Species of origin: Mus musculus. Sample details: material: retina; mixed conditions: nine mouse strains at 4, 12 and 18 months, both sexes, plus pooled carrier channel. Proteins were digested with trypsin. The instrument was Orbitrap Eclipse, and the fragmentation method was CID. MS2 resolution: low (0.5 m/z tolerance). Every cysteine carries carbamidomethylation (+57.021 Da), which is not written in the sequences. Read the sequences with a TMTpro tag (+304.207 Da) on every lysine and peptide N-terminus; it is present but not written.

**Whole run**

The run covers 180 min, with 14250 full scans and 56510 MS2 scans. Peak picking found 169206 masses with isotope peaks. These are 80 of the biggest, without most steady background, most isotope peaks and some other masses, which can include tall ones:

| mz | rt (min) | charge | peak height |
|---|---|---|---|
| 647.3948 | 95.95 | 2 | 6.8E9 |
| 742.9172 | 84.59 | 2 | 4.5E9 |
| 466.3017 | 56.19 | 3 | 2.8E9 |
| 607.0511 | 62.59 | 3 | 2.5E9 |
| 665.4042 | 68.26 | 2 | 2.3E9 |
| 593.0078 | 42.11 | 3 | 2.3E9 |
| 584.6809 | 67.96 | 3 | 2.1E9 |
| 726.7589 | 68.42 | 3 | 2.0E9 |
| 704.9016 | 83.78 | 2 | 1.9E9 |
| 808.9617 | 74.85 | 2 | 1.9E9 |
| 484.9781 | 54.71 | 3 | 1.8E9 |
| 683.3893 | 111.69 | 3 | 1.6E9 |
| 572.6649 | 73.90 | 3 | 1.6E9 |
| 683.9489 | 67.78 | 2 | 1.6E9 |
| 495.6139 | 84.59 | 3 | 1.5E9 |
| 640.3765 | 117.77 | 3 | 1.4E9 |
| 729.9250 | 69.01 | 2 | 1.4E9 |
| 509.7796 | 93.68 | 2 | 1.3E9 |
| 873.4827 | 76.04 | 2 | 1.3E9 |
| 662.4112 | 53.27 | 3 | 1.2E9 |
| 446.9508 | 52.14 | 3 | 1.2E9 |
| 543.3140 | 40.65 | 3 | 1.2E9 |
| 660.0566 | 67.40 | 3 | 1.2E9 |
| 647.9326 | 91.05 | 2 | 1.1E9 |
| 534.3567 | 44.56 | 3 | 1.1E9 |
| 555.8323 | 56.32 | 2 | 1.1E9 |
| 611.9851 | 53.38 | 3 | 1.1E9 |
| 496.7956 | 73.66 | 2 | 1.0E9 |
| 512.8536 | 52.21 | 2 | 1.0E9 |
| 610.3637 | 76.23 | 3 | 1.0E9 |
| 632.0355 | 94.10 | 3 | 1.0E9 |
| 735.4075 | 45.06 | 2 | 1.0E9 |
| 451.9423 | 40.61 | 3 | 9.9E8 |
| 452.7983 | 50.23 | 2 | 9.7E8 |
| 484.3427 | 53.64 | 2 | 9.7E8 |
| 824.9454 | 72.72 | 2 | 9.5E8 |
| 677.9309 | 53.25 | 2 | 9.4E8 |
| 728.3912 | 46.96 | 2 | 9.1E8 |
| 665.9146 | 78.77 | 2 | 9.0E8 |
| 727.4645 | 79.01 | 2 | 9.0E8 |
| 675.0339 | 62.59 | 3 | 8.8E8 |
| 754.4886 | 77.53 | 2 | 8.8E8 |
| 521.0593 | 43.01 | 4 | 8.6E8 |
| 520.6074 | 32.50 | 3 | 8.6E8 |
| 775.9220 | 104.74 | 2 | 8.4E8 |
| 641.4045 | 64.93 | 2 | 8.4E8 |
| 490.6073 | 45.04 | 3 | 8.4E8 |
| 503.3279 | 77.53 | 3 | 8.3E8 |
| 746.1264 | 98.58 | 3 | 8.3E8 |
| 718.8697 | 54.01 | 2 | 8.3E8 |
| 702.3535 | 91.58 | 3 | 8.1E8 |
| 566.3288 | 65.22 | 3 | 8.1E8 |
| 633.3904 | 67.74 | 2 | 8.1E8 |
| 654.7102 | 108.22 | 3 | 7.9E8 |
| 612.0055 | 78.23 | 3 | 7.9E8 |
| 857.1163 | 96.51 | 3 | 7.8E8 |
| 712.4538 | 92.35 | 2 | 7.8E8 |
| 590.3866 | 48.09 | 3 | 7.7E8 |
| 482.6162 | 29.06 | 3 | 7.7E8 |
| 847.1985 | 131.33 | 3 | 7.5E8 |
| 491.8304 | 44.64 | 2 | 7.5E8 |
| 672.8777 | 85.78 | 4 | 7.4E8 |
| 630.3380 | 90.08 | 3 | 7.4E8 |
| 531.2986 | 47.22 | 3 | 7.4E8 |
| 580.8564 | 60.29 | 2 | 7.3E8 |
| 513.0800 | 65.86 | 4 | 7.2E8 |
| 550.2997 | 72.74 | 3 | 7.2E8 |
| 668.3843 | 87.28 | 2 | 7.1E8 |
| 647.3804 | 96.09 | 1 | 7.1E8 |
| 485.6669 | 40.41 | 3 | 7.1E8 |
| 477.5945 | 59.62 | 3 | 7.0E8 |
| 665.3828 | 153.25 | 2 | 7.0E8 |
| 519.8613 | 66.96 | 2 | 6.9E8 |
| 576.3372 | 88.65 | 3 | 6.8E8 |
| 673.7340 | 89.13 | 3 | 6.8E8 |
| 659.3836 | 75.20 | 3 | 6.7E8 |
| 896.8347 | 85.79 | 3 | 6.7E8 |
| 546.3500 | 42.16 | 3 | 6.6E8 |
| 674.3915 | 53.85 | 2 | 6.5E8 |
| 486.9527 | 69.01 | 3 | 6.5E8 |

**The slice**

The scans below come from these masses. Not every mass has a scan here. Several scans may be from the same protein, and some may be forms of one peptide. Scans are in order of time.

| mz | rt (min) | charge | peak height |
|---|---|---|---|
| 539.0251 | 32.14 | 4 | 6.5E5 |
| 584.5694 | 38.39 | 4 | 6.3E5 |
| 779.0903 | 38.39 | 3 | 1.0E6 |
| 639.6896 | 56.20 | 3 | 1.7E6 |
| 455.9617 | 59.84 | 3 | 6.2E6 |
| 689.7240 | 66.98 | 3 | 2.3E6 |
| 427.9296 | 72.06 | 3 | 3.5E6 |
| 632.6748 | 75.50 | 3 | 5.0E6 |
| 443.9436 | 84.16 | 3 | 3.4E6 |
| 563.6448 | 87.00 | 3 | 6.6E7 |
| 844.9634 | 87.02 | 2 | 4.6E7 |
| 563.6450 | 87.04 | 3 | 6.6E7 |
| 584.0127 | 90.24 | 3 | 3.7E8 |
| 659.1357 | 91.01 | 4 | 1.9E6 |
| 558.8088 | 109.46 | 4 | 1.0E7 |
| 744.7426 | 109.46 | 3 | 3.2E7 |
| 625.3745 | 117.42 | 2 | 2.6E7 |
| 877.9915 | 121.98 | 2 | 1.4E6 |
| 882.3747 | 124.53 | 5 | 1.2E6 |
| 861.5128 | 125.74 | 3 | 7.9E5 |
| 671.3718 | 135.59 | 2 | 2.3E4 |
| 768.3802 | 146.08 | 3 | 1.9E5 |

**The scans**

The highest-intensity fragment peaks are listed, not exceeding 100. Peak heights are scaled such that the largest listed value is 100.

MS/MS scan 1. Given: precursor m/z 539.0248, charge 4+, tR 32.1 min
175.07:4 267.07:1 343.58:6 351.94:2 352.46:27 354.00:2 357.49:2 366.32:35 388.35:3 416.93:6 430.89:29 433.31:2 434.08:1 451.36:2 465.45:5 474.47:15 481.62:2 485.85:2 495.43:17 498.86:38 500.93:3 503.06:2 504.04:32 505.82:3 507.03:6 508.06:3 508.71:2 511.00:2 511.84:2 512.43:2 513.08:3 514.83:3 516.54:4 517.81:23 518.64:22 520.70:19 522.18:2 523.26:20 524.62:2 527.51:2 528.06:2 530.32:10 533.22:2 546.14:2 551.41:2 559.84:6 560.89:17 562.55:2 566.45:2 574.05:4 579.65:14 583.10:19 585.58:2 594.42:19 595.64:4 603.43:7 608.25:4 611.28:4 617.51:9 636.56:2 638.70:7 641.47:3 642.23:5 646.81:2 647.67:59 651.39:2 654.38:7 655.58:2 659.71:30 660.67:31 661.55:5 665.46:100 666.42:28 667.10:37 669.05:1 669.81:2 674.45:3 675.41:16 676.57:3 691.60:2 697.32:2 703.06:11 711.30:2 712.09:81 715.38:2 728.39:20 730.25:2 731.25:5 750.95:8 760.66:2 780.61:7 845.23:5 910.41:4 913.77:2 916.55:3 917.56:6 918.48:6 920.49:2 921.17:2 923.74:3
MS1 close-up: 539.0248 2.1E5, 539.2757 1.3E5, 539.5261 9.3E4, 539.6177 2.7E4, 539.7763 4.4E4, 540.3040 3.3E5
Best match: CEHEEEKEGLER, probability 0.99
From: Rab3 GTPase-activating protein catalytic subunit (Rab3gap1, Q80UJ7)
Marked peaks:
- 175.07: y1
- 474.47: y4
- 603.43: y5
- 583.10: y7++
- 647.67: y8++
- 712.09: y9++
- 520.70: y10+++
- 594.42: b2
- 731.25: b3
- 366.32: b3++
- 430.89: b4++
- 495.43: b5++
- 559.84: b6++
- 517.81: b7+++
- 560.89: b8+++
- 579.65: b9+++
- 617.51: b10+++
- 660.67: b11+++
- 703.06: y9-H2O++

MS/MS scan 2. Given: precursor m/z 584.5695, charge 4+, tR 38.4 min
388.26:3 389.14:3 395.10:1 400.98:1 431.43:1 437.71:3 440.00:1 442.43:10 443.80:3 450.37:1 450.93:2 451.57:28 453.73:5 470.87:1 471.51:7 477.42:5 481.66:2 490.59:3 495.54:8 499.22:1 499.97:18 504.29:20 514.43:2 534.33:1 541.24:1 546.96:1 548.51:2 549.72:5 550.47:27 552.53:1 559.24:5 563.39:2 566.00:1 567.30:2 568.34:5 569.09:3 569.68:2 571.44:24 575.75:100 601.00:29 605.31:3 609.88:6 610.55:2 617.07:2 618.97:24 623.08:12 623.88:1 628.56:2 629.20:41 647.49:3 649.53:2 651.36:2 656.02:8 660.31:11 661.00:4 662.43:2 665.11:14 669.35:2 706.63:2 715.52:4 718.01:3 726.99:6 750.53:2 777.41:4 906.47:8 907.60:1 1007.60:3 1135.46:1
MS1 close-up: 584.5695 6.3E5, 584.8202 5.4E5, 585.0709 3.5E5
Best match: DNAGDETQTTDKK, probability 0.99
From: Podoplanin (Pdpn, Q62011)
Marked peaks:
- 451.57: y1
- 442.43: y2++
- 499.97: y3++
- 550.47: y4++
- 601.00: y5++
- 665.11: y6++
- 715.52: y7++
- 605.31: b3
- 662.43: b4
- 777.41: b5
- 906.47: b6
- 453.73: b6++
- 1007.60: b7
- 504.29: b7++
- 568.34: b8++
- 618.97: b9++
- 726.99: b11++
- 656.02: y6-H2O++
- 660.31: b10-H2O++
- 907.60: b6 13C

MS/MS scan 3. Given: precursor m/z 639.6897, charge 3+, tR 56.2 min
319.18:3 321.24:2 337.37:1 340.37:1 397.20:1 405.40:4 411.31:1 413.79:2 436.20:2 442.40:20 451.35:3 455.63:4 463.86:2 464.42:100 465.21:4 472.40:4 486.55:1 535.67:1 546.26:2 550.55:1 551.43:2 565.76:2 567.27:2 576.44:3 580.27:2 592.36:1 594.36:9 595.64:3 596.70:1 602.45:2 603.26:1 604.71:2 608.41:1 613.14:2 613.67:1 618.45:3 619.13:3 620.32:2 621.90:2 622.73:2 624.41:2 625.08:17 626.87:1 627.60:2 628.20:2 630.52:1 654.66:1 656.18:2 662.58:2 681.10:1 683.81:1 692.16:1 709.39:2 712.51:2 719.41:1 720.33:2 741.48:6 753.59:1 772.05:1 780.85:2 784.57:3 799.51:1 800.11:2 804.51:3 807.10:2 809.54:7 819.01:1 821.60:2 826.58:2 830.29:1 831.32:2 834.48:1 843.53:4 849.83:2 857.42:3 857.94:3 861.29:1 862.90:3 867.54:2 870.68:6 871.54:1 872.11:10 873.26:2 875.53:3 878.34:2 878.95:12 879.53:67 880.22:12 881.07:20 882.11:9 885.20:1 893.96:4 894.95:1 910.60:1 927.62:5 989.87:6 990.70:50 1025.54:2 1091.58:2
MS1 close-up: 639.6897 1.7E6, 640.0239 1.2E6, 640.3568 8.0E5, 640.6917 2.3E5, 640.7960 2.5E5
Best match: MGTPLADTPTRPVTR, probability 0.99
From: Dihydropyrimidinase-related protein 5 (Dpysl5, Q9EQF6)
Marked peaks:
- 472.40: y4
- 826.58: y7
- 927.62: y8
- 464.42: y8++
- 662.58: y12++
- 442.40: y12+++
- 741.48: y14++
- 594.36: b3
- 804.51: b5
- 875.53: b6
- 990.70: b7
- 872.11: b14++
- 712.51: y6-NH3
- 809.54: y7-NH3
- 576.44: b3-H2O

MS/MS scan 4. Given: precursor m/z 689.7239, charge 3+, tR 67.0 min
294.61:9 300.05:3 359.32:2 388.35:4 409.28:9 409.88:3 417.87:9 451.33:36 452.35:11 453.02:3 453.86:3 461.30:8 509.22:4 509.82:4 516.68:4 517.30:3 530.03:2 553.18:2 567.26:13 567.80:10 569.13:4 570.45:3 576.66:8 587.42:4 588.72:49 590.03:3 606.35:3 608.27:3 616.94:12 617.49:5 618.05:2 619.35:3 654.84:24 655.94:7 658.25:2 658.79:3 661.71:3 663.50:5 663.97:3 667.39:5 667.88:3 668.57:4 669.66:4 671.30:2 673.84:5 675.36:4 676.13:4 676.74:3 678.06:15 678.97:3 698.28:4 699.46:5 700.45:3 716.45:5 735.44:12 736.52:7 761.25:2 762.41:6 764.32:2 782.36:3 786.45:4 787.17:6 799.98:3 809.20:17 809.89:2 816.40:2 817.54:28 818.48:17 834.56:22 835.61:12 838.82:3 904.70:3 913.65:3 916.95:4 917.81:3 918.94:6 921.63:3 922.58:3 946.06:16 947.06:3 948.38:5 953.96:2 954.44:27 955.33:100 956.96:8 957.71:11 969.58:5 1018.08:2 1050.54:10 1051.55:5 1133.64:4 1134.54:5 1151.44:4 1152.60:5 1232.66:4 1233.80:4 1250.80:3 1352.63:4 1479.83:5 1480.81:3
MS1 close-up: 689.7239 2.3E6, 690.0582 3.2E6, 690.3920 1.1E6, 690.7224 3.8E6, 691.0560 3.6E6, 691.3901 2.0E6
Best match: SLTEVSETVTQHK, probability 0.99
From: Reticulon-4 (Rtn4, Q99P72)
Marked peaks:
- 451.33: y1
- 716.45: y3
- 817.54: y4
- 409.28: y4++
- 606.35: b3
- 735.44: b4
- 834.56: b5
- 417.87: b5++
- 921.63: b6
- 461.30: b6++
- 1050.54: b7
- 576.66: b8++
- 1250.80: b9
- 1479.83: b11
- 809.20: b12++
- 699.46: y3-NH3
- 1133.64: b8-H2O
- 567.26: b8-H2O++
- 1232.66: b9-H2O
- 616.94: b9-H2O++
- 452.35: y1 13C
- 736.52: b4 13C
- 818.48: y4 13C
- 835.61: b5 13C
- 1051.55: b7 13C
- 1480.81: b11 13C

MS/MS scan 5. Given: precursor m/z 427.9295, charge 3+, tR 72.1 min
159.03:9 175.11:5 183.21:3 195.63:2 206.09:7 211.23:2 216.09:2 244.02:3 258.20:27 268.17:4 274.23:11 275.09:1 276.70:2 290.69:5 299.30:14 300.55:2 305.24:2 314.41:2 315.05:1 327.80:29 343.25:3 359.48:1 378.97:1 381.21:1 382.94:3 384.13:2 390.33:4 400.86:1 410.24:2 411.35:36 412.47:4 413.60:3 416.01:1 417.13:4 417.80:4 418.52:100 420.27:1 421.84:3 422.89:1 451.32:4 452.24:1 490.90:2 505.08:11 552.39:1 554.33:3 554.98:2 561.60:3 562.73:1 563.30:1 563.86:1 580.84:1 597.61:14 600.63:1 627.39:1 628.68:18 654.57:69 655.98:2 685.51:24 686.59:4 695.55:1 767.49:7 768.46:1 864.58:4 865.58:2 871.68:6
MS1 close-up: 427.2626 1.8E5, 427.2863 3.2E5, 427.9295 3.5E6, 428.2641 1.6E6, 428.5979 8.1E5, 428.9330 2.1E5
Best match: IPLGWHVR, probability 0.99
From: Retinoschisin (Rs1, Q9Z1L4)
Marked peaks:
- 175.11: y1
- 274.23: y2
- 411.35: y3
- 597.61: y4
- 299.30: y4++
- 654.57: y5
- 327.80: y5++
- 767.49: y6
- 864.58: y7
- 418.52: b1
- 258.20: b2++
- 628.68: b3
- 685.51: b4
- 871.68: b5
- 505.08: b6++
- 554.33: b7++
- 390.33: a1
- 159.03: Imm-W
- 412.47: y3 13C
- 686.59: b4 13C
- 768.46: y6 13C
- 865.58: y7 13C

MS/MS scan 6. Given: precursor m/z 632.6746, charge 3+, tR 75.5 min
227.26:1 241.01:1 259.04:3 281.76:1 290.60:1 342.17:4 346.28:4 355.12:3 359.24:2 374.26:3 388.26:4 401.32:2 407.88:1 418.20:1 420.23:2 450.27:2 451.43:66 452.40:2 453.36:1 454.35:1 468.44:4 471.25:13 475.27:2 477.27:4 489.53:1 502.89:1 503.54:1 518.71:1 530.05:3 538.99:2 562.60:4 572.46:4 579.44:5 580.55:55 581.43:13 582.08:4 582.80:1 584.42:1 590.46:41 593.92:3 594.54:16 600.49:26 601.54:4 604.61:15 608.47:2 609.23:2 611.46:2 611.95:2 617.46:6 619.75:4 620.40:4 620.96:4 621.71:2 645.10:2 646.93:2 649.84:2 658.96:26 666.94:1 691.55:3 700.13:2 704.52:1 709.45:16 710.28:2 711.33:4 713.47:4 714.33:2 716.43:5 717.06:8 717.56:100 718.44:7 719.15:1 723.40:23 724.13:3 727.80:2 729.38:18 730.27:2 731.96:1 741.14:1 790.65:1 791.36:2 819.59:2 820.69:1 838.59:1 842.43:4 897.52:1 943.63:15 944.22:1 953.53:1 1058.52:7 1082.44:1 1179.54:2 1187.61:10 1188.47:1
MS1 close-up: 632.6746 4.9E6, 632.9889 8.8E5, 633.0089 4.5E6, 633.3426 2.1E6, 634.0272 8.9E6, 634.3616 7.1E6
Best match: GLELPEDEEEK, probability 0.99
From: Heat shock protein HSP 90-alpha (Hsp90aa1, P07901) (or a close relative)
Marked peaks:
- 451.43: y1
- 580.55: y2
- 709.45: y3
- 477.27: y5++
- 1179.54: y7
- 590.46: y7++
- 646.93: y8++
- 711.33: y9++
- 475.27: b2
- 604.61: b3
- 717.56: b4
- 943.63: b6
- 1058.52: b7
- 530.05: b7++
- 1187.61: b8
- 594.54: b8++
- 658.96: b9++
- 723.40: b10++
- 691.55: y3-H2O
- 452.40: y1 13C
- 581.43: y2 13C
- 710.28: y3 13C
- 718.44: b4 13C
- 1188.47: b8 13C

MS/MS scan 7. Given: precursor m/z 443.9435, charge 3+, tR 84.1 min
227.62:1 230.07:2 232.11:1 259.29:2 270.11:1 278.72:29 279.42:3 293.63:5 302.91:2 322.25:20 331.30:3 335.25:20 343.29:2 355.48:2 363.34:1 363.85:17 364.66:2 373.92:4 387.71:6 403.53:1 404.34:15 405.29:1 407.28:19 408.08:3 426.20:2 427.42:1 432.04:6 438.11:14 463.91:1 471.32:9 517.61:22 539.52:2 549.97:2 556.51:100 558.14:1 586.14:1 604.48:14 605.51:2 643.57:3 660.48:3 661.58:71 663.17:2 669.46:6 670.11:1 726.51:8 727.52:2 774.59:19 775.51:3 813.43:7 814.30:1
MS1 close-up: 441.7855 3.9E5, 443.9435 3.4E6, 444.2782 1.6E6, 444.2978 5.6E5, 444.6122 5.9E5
Best match: VISGILT(-h2o)QGR, probability 0.90
From: Retinoschisin (Rs1, Q9Z1L4)
Marked peaks:
- 556.51: y5
- 278.72: y5++
- 669.46: y6
- 335.25: y6++
- 726.51: y7
- 363.85: y7++
- 813.43: y8
- 407.28: y8++
- 404.34: b1
- 604.48: b3
- 661.58: b4
- 774.59: b5
- 643.57: b4-H2O
- 438.11: prec-H2O+++
- 405.29: b1 13C
- 605.51: b3 13C
- 727.52: y7 13C
- 775.51: b5 13C
- 814.30: y8 13C

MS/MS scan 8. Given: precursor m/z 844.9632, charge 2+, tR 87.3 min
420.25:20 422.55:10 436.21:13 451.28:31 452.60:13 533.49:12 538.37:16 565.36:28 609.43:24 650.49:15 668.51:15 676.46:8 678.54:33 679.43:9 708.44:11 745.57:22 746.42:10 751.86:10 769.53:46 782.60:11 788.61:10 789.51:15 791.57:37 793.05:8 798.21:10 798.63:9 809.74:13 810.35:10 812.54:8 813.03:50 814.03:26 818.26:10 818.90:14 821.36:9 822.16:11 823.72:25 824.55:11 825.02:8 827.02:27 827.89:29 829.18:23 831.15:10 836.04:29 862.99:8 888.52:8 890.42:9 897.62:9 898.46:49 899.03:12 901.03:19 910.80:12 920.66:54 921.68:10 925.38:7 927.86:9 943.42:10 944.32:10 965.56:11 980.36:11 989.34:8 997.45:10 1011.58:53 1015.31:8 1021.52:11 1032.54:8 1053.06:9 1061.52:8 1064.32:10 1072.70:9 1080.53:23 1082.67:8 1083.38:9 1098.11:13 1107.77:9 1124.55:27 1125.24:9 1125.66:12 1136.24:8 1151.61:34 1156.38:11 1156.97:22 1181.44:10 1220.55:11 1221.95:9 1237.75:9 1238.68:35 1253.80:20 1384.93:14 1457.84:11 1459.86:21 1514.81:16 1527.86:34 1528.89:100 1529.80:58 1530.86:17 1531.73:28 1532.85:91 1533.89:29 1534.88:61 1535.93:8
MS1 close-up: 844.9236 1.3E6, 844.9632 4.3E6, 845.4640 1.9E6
Best match: MELLECASK, probability 0.99
From: Retinoschisin (Rs1, Q9Z1L4)
Marked peaks:
- 451.28: y1
- 538.37: y2
- 609.43: y3
- 769.53: y4
- 898.46: y5
- 1011.58: y6
- 1124.55: y7
- 1253.80: y8
- 436.21: b1
- 565.36: b2
- 678.54: b3
- 791.57: b4
- 920.66: b5
- 1080.53: b6
- 1151.61: b7
- 1238.68: b8
- 1220.55: b8-H2O
- 650.49: a3
- 836.04: prec-H2O++
- 679.43: b3 13C
- 921.68: b5 13C

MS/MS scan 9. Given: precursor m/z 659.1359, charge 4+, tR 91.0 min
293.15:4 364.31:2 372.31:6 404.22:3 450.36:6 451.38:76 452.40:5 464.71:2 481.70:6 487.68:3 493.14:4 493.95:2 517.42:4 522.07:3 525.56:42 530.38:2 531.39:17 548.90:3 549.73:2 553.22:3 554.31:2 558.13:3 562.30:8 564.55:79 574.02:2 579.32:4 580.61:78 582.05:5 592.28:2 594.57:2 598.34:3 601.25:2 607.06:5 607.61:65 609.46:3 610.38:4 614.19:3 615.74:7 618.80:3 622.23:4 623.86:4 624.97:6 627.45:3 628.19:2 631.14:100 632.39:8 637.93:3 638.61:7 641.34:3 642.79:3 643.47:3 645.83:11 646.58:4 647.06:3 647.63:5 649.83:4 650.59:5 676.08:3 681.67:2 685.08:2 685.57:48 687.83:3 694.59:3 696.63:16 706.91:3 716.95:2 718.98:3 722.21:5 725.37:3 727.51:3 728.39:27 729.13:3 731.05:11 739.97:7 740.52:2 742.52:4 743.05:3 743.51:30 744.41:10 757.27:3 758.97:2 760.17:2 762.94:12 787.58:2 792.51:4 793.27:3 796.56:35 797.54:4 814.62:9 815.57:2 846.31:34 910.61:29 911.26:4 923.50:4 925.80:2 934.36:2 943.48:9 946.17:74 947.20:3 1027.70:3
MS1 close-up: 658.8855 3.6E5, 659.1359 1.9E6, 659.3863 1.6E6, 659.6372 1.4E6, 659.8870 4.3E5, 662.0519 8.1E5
Best match: VLPDKETSLVEAYEK, probability 0.99
From: Dihydropyrimidinase-related protein 5 (Dpysl5, Q9EQF6)
Marked peaks:
- 451.38: y1
- 580.61: y2
- 743.51: y3
- 814.62: y4
- 943.48: y5
- 517.42: b2
- 645.83: b6++
- 696.63: b7++
- 796.56: b9++
- 846.31: b10++
- 910.61: b11++
- 946.17: b12++
- 731.05: b8-H2O++
- 452.40: y1 13C
- 744.41: y3 13C
- 815.57: y4 13C

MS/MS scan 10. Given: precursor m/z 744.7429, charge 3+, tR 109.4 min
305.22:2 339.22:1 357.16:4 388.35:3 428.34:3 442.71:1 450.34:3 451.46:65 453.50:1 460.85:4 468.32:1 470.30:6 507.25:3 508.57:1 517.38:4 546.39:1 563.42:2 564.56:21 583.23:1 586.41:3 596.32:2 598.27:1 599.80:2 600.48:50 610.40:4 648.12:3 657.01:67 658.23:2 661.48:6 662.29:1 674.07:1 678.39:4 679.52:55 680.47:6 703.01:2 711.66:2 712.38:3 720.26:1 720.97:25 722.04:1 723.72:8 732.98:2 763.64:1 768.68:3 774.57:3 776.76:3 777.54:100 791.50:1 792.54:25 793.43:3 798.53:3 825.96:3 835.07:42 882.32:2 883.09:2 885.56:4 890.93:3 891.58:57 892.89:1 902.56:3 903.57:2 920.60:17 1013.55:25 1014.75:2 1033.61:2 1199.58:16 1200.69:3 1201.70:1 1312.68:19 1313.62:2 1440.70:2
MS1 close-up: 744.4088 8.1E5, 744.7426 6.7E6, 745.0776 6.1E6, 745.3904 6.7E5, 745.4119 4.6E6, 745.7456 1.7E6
Best match: YQDSSQWLQIDLK, probability 0.99
From: Retinoschisin (Rs1, Q9Z1L4)
Marked peaks:
- 451.46: y1
- 564.56: y2
- 679.52: y3
- 792.54: y4
- 920.60: y5
- 460.85: y5++
- 1033.61: y6
- 517.38: y6++
- 610.40: y7++
- 798.53: b4
- 885.56: b5
- 1013.55: b6
- 507.25: b6++
- 1199.58: b7
- 600.48: b7++
- 1312.68: b8
- 657.01: b8++
- 720.97: b9++
- 777.54: b10++
- 835.07: b11++
- 891.58: b12++
- 661.48: y3-H2O
- 774.57: y4-H2O
- 902.56: y5-H2O
- 768.68: b10-H2O++
- 825.96: b11-H2O++
- 662.29: y3-H2O 13C
- 680.47: y3 13C
- 793.43: y4 13C
- 903.57: y5-H2O 13C
- 1200.69: b7 13C
- 1313.62: b8 13C

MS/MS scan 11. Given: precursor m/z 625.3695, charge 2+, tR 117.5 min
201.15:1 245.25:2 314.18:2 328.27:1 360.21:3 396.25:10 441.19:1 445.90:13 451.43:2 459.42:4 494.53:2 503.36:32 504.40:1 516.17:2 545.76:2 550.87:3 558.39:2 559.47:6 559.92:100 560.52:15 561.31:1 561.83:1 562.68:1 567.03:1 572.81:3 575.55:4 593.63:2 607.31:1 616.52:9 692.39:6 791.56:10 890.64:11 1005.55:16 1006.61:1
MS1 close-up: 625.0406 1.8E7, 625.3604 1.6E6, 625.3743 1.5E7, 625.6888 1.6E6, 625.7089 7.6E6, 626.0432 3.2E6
Best match: GSGSVVVDLL, probability 0.99
From: a variant or close relative of Reticulon-4 (Rtn4, Q99P72)
Marked peaks:
- 245.25: y2
- 360.21: y3
- 459.42: y4
- 558.39: y5
- 692.39: b5
- 791.56: b6
- 890.64: b7
- 1005.55: b8
- 575.55: b4-H2O
- 616.52: prec-H2O++
- 1006.61: b8 13C

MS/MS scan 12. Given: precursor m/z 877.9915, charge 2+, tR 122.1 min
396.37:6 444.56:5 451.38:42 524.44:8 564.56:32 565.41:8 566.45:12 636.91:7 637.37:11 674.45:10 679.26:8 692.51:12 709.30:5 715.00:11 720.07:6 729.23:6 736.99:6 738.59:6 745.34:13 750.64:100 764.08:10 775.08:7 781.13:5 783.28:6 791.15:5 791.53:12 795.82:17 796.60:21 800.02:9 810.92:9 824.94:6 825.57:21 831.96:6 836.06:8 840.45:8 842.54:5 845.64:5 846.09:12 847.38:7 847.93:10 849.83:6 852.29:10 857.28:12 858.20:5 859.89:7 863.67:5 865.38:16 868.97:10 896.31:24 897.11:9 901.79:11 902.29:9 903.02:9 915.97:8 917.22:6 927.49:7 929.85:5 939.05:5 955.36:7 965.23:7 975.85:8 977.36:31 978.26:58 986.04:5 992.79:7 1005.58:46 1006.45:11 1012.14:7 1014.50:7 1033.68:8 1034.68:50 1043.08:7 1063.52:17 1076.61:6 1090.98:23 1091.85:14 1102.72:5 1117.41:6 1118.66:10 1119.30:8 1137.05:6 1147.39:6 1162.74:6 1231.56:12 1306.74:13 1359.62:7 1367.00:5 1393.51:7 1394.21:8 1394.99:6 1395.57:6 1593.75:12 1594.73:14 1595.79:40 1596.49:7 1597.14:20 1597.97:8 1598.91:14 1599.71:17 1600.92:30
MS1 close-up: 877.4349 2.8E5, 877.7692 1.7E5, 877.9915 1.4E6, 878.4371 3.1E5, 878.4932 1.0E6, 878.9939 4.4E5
Against scan 11, the neutral mass is about 505.24 Da heavier. The peaks in common include scan 11's b5, b6 and b8. Moved by the same mass: scan 11's y2 to 750.64 (y5 here), y3 to 865.38 (y6 here), y5 to 1063.52 (y8 here).
Best match: GSGSVVVDLLYWR, probability 0.99
From: a variant or close relative of Reticulon-4 (Rtn4, Q99P72)
Marked peaks:
- 524.44: y3
- 637.37: y4
- 750.64: y5
- 865.38: y6
- 1063.52: y8
- 1162.74: y9
- 1306.74: y11
- 692.51: b5
- 791.53: b6
- 1005.58: b8
- 1118.66: b9
- 847.38: y6-H2O
- 674.45: b5-H2O
- 1231.56: b10 or y10-H2O
- 868.97: prec-H2O++
- 1006.45: b8 13C

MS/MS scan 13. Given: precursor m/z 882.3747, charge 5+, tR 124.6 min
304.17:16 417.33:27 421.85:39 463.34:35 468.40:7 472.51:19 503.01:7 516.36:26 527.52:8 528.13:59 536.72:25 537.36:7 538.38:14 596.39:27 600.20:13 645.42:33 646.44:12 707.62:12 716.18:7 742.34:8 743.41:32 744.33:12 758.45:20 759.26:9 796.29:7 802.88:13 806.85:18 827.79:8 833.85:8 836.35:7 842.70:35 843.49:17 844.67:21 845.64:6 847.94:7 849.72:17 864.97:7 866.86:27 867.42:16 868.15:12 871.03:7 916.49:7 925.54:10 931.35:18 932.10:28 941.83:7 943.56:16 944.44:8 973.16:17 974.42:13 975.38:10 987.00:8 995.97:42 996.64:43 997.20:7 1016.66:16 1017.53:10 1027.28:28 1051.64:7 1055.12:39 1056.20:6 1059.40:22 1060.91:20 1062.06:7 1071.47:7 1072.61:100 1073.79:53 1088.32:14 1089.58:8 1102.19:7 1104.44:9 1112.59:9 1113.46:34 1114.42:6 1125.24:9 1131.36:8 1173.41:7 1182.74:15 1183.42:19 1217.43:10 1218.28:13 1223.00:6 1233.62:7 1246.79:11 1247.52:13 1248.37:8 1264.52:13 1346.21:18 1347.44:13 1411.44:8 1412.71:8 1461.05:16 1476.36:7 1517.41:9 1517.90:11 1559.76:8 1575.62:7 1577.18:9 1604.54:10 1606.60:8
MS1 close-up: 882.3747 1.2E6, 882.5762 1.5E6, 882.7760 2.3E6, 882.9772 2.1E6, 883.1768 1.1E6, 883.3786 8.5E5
Best match: YQFVTEPEDEEDEEDEEEEEDDEDLEELEVLER, probability 0.99
From: Reticulon-4 (Rtn4, Q99P72)
Marked peaks:
- 304.17: y2
- 417.33: y3
- 516.36: y4
- 645.42: y5
- 758.45: y6
- 1016.66: y8
- 995.97: y16++
- 1125.24: y18++
- 1182.74: y19++
- 468.40: b1
- 596.39: b2
- 743.41: b3
- 842.70: b4
- 421.85: b4++
- 943.56: b5
- 1072.61: b6
- 1112.59: y9-NH3
- 987.00: y16-H2O++
- 1051.64: y17-H2O++
- 925.54: b5-H2O
- 646.44: y5 13C
- 744.33: b3 13C
- 759.26: y6 13C
- 944.44: b5 13C
- 1017.53: y8 13C
- 1073.79: b6 13C

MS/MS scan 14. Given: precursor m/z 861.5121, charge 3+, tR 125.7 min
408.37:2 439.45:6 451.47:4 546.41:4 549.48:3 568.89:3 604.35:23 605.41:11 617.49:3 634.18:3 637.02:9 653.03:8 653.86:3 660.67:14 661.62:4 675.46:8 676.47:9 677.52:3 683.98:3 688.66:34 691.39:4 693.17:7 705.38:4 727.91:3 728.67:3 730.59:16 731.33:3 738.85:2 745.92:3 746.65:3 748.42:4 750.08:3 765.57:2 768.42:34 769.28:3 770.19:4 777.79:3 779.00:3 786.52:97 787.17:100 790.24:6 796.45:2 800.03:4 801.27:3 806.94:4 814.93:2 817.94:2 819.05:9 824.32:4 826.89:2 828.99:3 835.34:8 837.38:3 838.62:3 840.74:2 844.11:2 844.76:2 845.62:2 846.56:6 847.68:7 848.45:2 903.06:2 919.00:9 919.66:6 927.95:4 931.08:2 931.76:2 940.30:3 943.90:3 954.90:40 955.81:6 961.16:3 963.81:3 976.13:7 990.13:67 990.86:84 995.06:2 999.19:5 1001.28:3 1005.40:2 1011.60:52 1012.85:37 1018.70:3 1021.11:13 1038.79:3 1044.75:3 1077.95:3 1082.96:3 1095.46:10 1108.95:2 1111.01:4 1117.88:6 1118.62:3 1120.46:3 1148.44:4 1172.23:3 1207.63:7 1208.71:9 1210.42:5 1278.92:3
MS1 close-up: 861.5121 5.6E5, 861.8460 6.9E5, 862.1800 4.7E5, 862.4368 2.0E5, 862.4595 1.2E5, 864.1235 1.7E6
Best match: KPAAGLSAAPVPPAAAPLLDF, probability 0.99
From: Reticulon-4 (Rtn4, Q99P72)
Marked peaks:
- 604.35: y5
- 675.46: y6
- 1011.60: y10
- 1207.63: y12
- 688.66: b9++
- 786.52: b11++
- 919.00: b14++
- 954.90: b15++
- 990.13: b16++
- 1095.46: b18++
- 605.41: y5 13C

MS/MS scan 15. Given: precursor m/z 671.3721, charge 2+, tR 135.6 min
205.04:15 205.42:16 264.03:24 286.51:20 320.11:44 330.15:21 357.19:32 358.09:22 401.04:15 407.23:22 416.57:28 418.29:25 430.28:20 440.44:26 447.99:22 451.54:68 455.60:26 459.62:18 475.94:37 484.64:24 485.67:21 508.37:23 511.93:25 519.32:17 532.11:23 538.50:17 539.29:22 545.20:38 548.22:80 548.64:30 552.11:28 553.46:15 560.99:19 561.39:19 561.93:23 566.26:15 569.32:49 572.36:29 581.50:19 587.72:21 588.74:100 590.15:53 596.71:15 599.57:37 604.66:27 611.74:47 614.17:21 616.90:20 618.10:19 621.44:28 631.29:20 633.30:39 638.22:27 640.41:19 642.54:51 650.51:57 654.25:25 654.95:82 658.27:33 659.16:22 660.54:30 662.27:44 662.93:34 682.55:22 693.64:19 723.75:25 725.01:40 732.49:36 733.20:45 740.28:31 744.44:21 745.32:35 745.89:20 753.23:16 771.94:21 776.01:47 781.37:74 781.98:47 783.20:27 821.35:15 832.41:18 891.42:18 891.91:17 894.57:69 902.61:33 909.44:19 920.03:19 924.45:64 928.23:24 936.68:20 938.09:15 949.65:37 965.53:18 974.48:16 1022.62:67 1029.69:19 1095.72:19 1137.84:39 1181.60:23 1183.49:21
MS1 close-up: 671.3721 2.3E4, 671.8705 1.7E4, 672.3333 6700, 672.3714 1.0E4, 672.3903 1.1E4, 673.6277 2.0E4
Best match: LTYVLQDW, probability 0.99
From: Rab3 GTPase-activating protein catalytic subunit (Rab3gap1, Q80UJ7)
Marked peaks:
- 205.04: y1
- 320.11: y2
- 561.39: y4
- 924.45: y7
- 418.29: b1
- 519.32: b2
- 682.55: b3
- 781.37: b4
- 894.57: b5
- 1022.62: b6
- 662.27: prec-H2O++

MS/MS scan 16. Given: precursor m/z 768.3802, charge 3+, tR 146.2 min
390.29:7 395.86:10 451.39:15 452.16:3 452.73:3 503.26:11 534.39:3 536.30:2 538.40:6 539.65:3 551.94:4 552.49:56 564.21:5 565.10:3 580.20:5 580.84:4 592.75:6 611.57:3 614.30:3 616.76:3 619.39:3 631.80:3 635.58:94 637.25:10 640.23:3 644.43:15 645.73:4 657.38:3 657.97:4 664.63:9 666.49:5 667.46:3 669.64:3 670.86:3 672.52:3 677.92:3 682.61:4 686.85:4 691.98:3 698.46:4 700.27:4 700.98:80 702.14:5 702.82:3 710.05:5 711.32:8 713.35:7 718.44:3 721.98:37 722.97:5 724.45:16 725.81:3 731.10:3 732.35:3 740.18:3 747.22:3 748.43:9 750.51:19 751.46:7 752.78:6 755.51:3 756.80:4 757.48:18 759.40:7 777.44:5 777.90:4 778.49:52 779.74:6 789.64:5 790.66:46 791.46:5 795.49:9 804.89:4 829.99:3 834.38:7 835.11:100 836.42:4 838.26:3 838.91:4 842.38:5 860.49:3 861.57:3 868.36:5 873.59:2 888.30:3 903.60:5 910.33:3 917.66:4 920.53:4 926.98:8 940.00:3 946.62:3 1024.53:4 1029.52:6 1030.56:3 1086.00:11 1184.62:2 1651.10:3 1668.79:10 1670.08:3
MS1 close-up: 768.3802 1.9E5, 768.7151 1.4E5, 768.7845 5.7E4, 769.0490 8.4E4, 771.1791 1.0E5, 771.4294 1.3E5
Best match: VFIMDNCEELIPEYLN, probability 0.90
From: Heat shock protein HSP 90-alpha (Hsp90aa1, P07901)
Marked peaks:
- 538.40: y4
- 635.58: y5
- 748.43: y6
- 861.57: y7
- 664.63: b3
- 795.49: b4
- 1024.53: b6
- 1184.62: b7
- 721.98: b9++
- 778.49: b10++
- 1668.79: b11
- 835.11: b11++
- 1086.00: b15++

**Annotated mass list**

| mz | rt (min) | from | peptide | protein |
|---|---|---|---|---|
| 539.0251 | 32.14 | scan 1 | CEHEEEKEGLER | Rab3gap1 |
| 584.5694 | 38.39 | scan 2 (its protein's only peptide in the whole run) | DNAGDETQTTDKK | Pdpn (rests on one peptide) |
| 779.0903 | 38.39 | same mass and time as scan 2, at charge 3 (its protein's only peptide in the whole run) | DNAGDETQTTDKK | Pdpn (rests on one peptide) |
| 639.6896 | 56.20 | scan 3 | MGTPLADTPTRPVTR | Dpysl5 |
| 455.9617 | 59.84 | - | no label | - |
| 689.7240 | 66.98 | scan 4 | SLTEVSETVTQHK | Rtn4 |
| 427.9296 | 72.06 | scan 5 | IPLGWHVR | Rs1 |
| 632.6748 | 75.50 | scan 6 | GLELPEDEEEK | Hsp90aa1 (or a close relative) |
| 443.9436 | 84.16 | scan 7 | VISGILT(-h2o)QGR | Rs1 |
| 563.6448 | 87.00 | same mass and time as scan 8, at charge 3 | MELLECASK | Rs1 |
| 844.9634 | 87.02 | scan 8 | MELLECASK | Rs1 |
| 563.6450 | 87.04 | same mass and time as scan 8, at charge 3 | MELLECASK | Rs1 |
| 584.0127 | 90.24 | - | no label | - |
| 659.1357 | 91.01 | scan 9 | VLPDKETSLVEAYEK | Dpysl5 |
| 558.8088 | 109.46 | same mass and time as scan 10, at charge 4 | YQDSSQWLQIDLK | Rs1 |
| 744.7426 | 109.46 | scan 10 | YQDSSQWLQIDLK | Rs1 |
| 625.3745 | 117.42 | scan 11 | GSGSVVVDLL | a variant or close relative of Rtn4 |
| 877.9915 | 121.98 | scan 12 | GSGSVVVDLLYWR | a variant or close relative of Rtn4 |
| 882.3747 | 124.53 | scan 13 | YQFVTEPEDEEDEEDEEEEEDDEDLEELEVLER | Rtn4 |
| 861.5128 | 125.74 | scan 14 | KPAAGLSAAPVPPAAAPLLDF | Rtn4 |
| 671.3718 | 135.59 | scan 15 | LTYVLQDW | Rab3gap1 |
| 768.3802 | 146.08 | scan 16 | VFIMDNCEELIPEYLN | Hsp90aa1 |

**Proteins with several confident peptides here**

- Scans 1 and 15: 2 peptides of Rab3 GTPase-activating protein catalytic subunit (Rab3gap1, Q80UJ7). These scans cover residues 232-239 and 858-869 of its 981 residues.
- Scans 3 and 9: 2 peptides of Dihydropyrimidinase-related protein 5 (Dpysl5, Q9EQF6). These scans cover residues 101-115 and 507-521 of its 564 residues.
- Scans 4, 11, 12, 13 and 14: 5 peptides of Reticulon-4 (Rtn4, Q99P72) or of its close relatives.
- Scans 5, 7, 8 and 10: 4 peptides of Retinoschisin (Rs1, Q9Z1L4). These scans cover residues 116-128, 132-141, 202-209 and 214-222 of its 224 residues.
- Scans 6 and 16: 2 peptides of Heat shock protein HSP 90-alpha (Hsp90aa1, P07901). These scans cover residues 369-384 and 549-559 of its 733 residues. 1 of the peptides could also come from a close relative.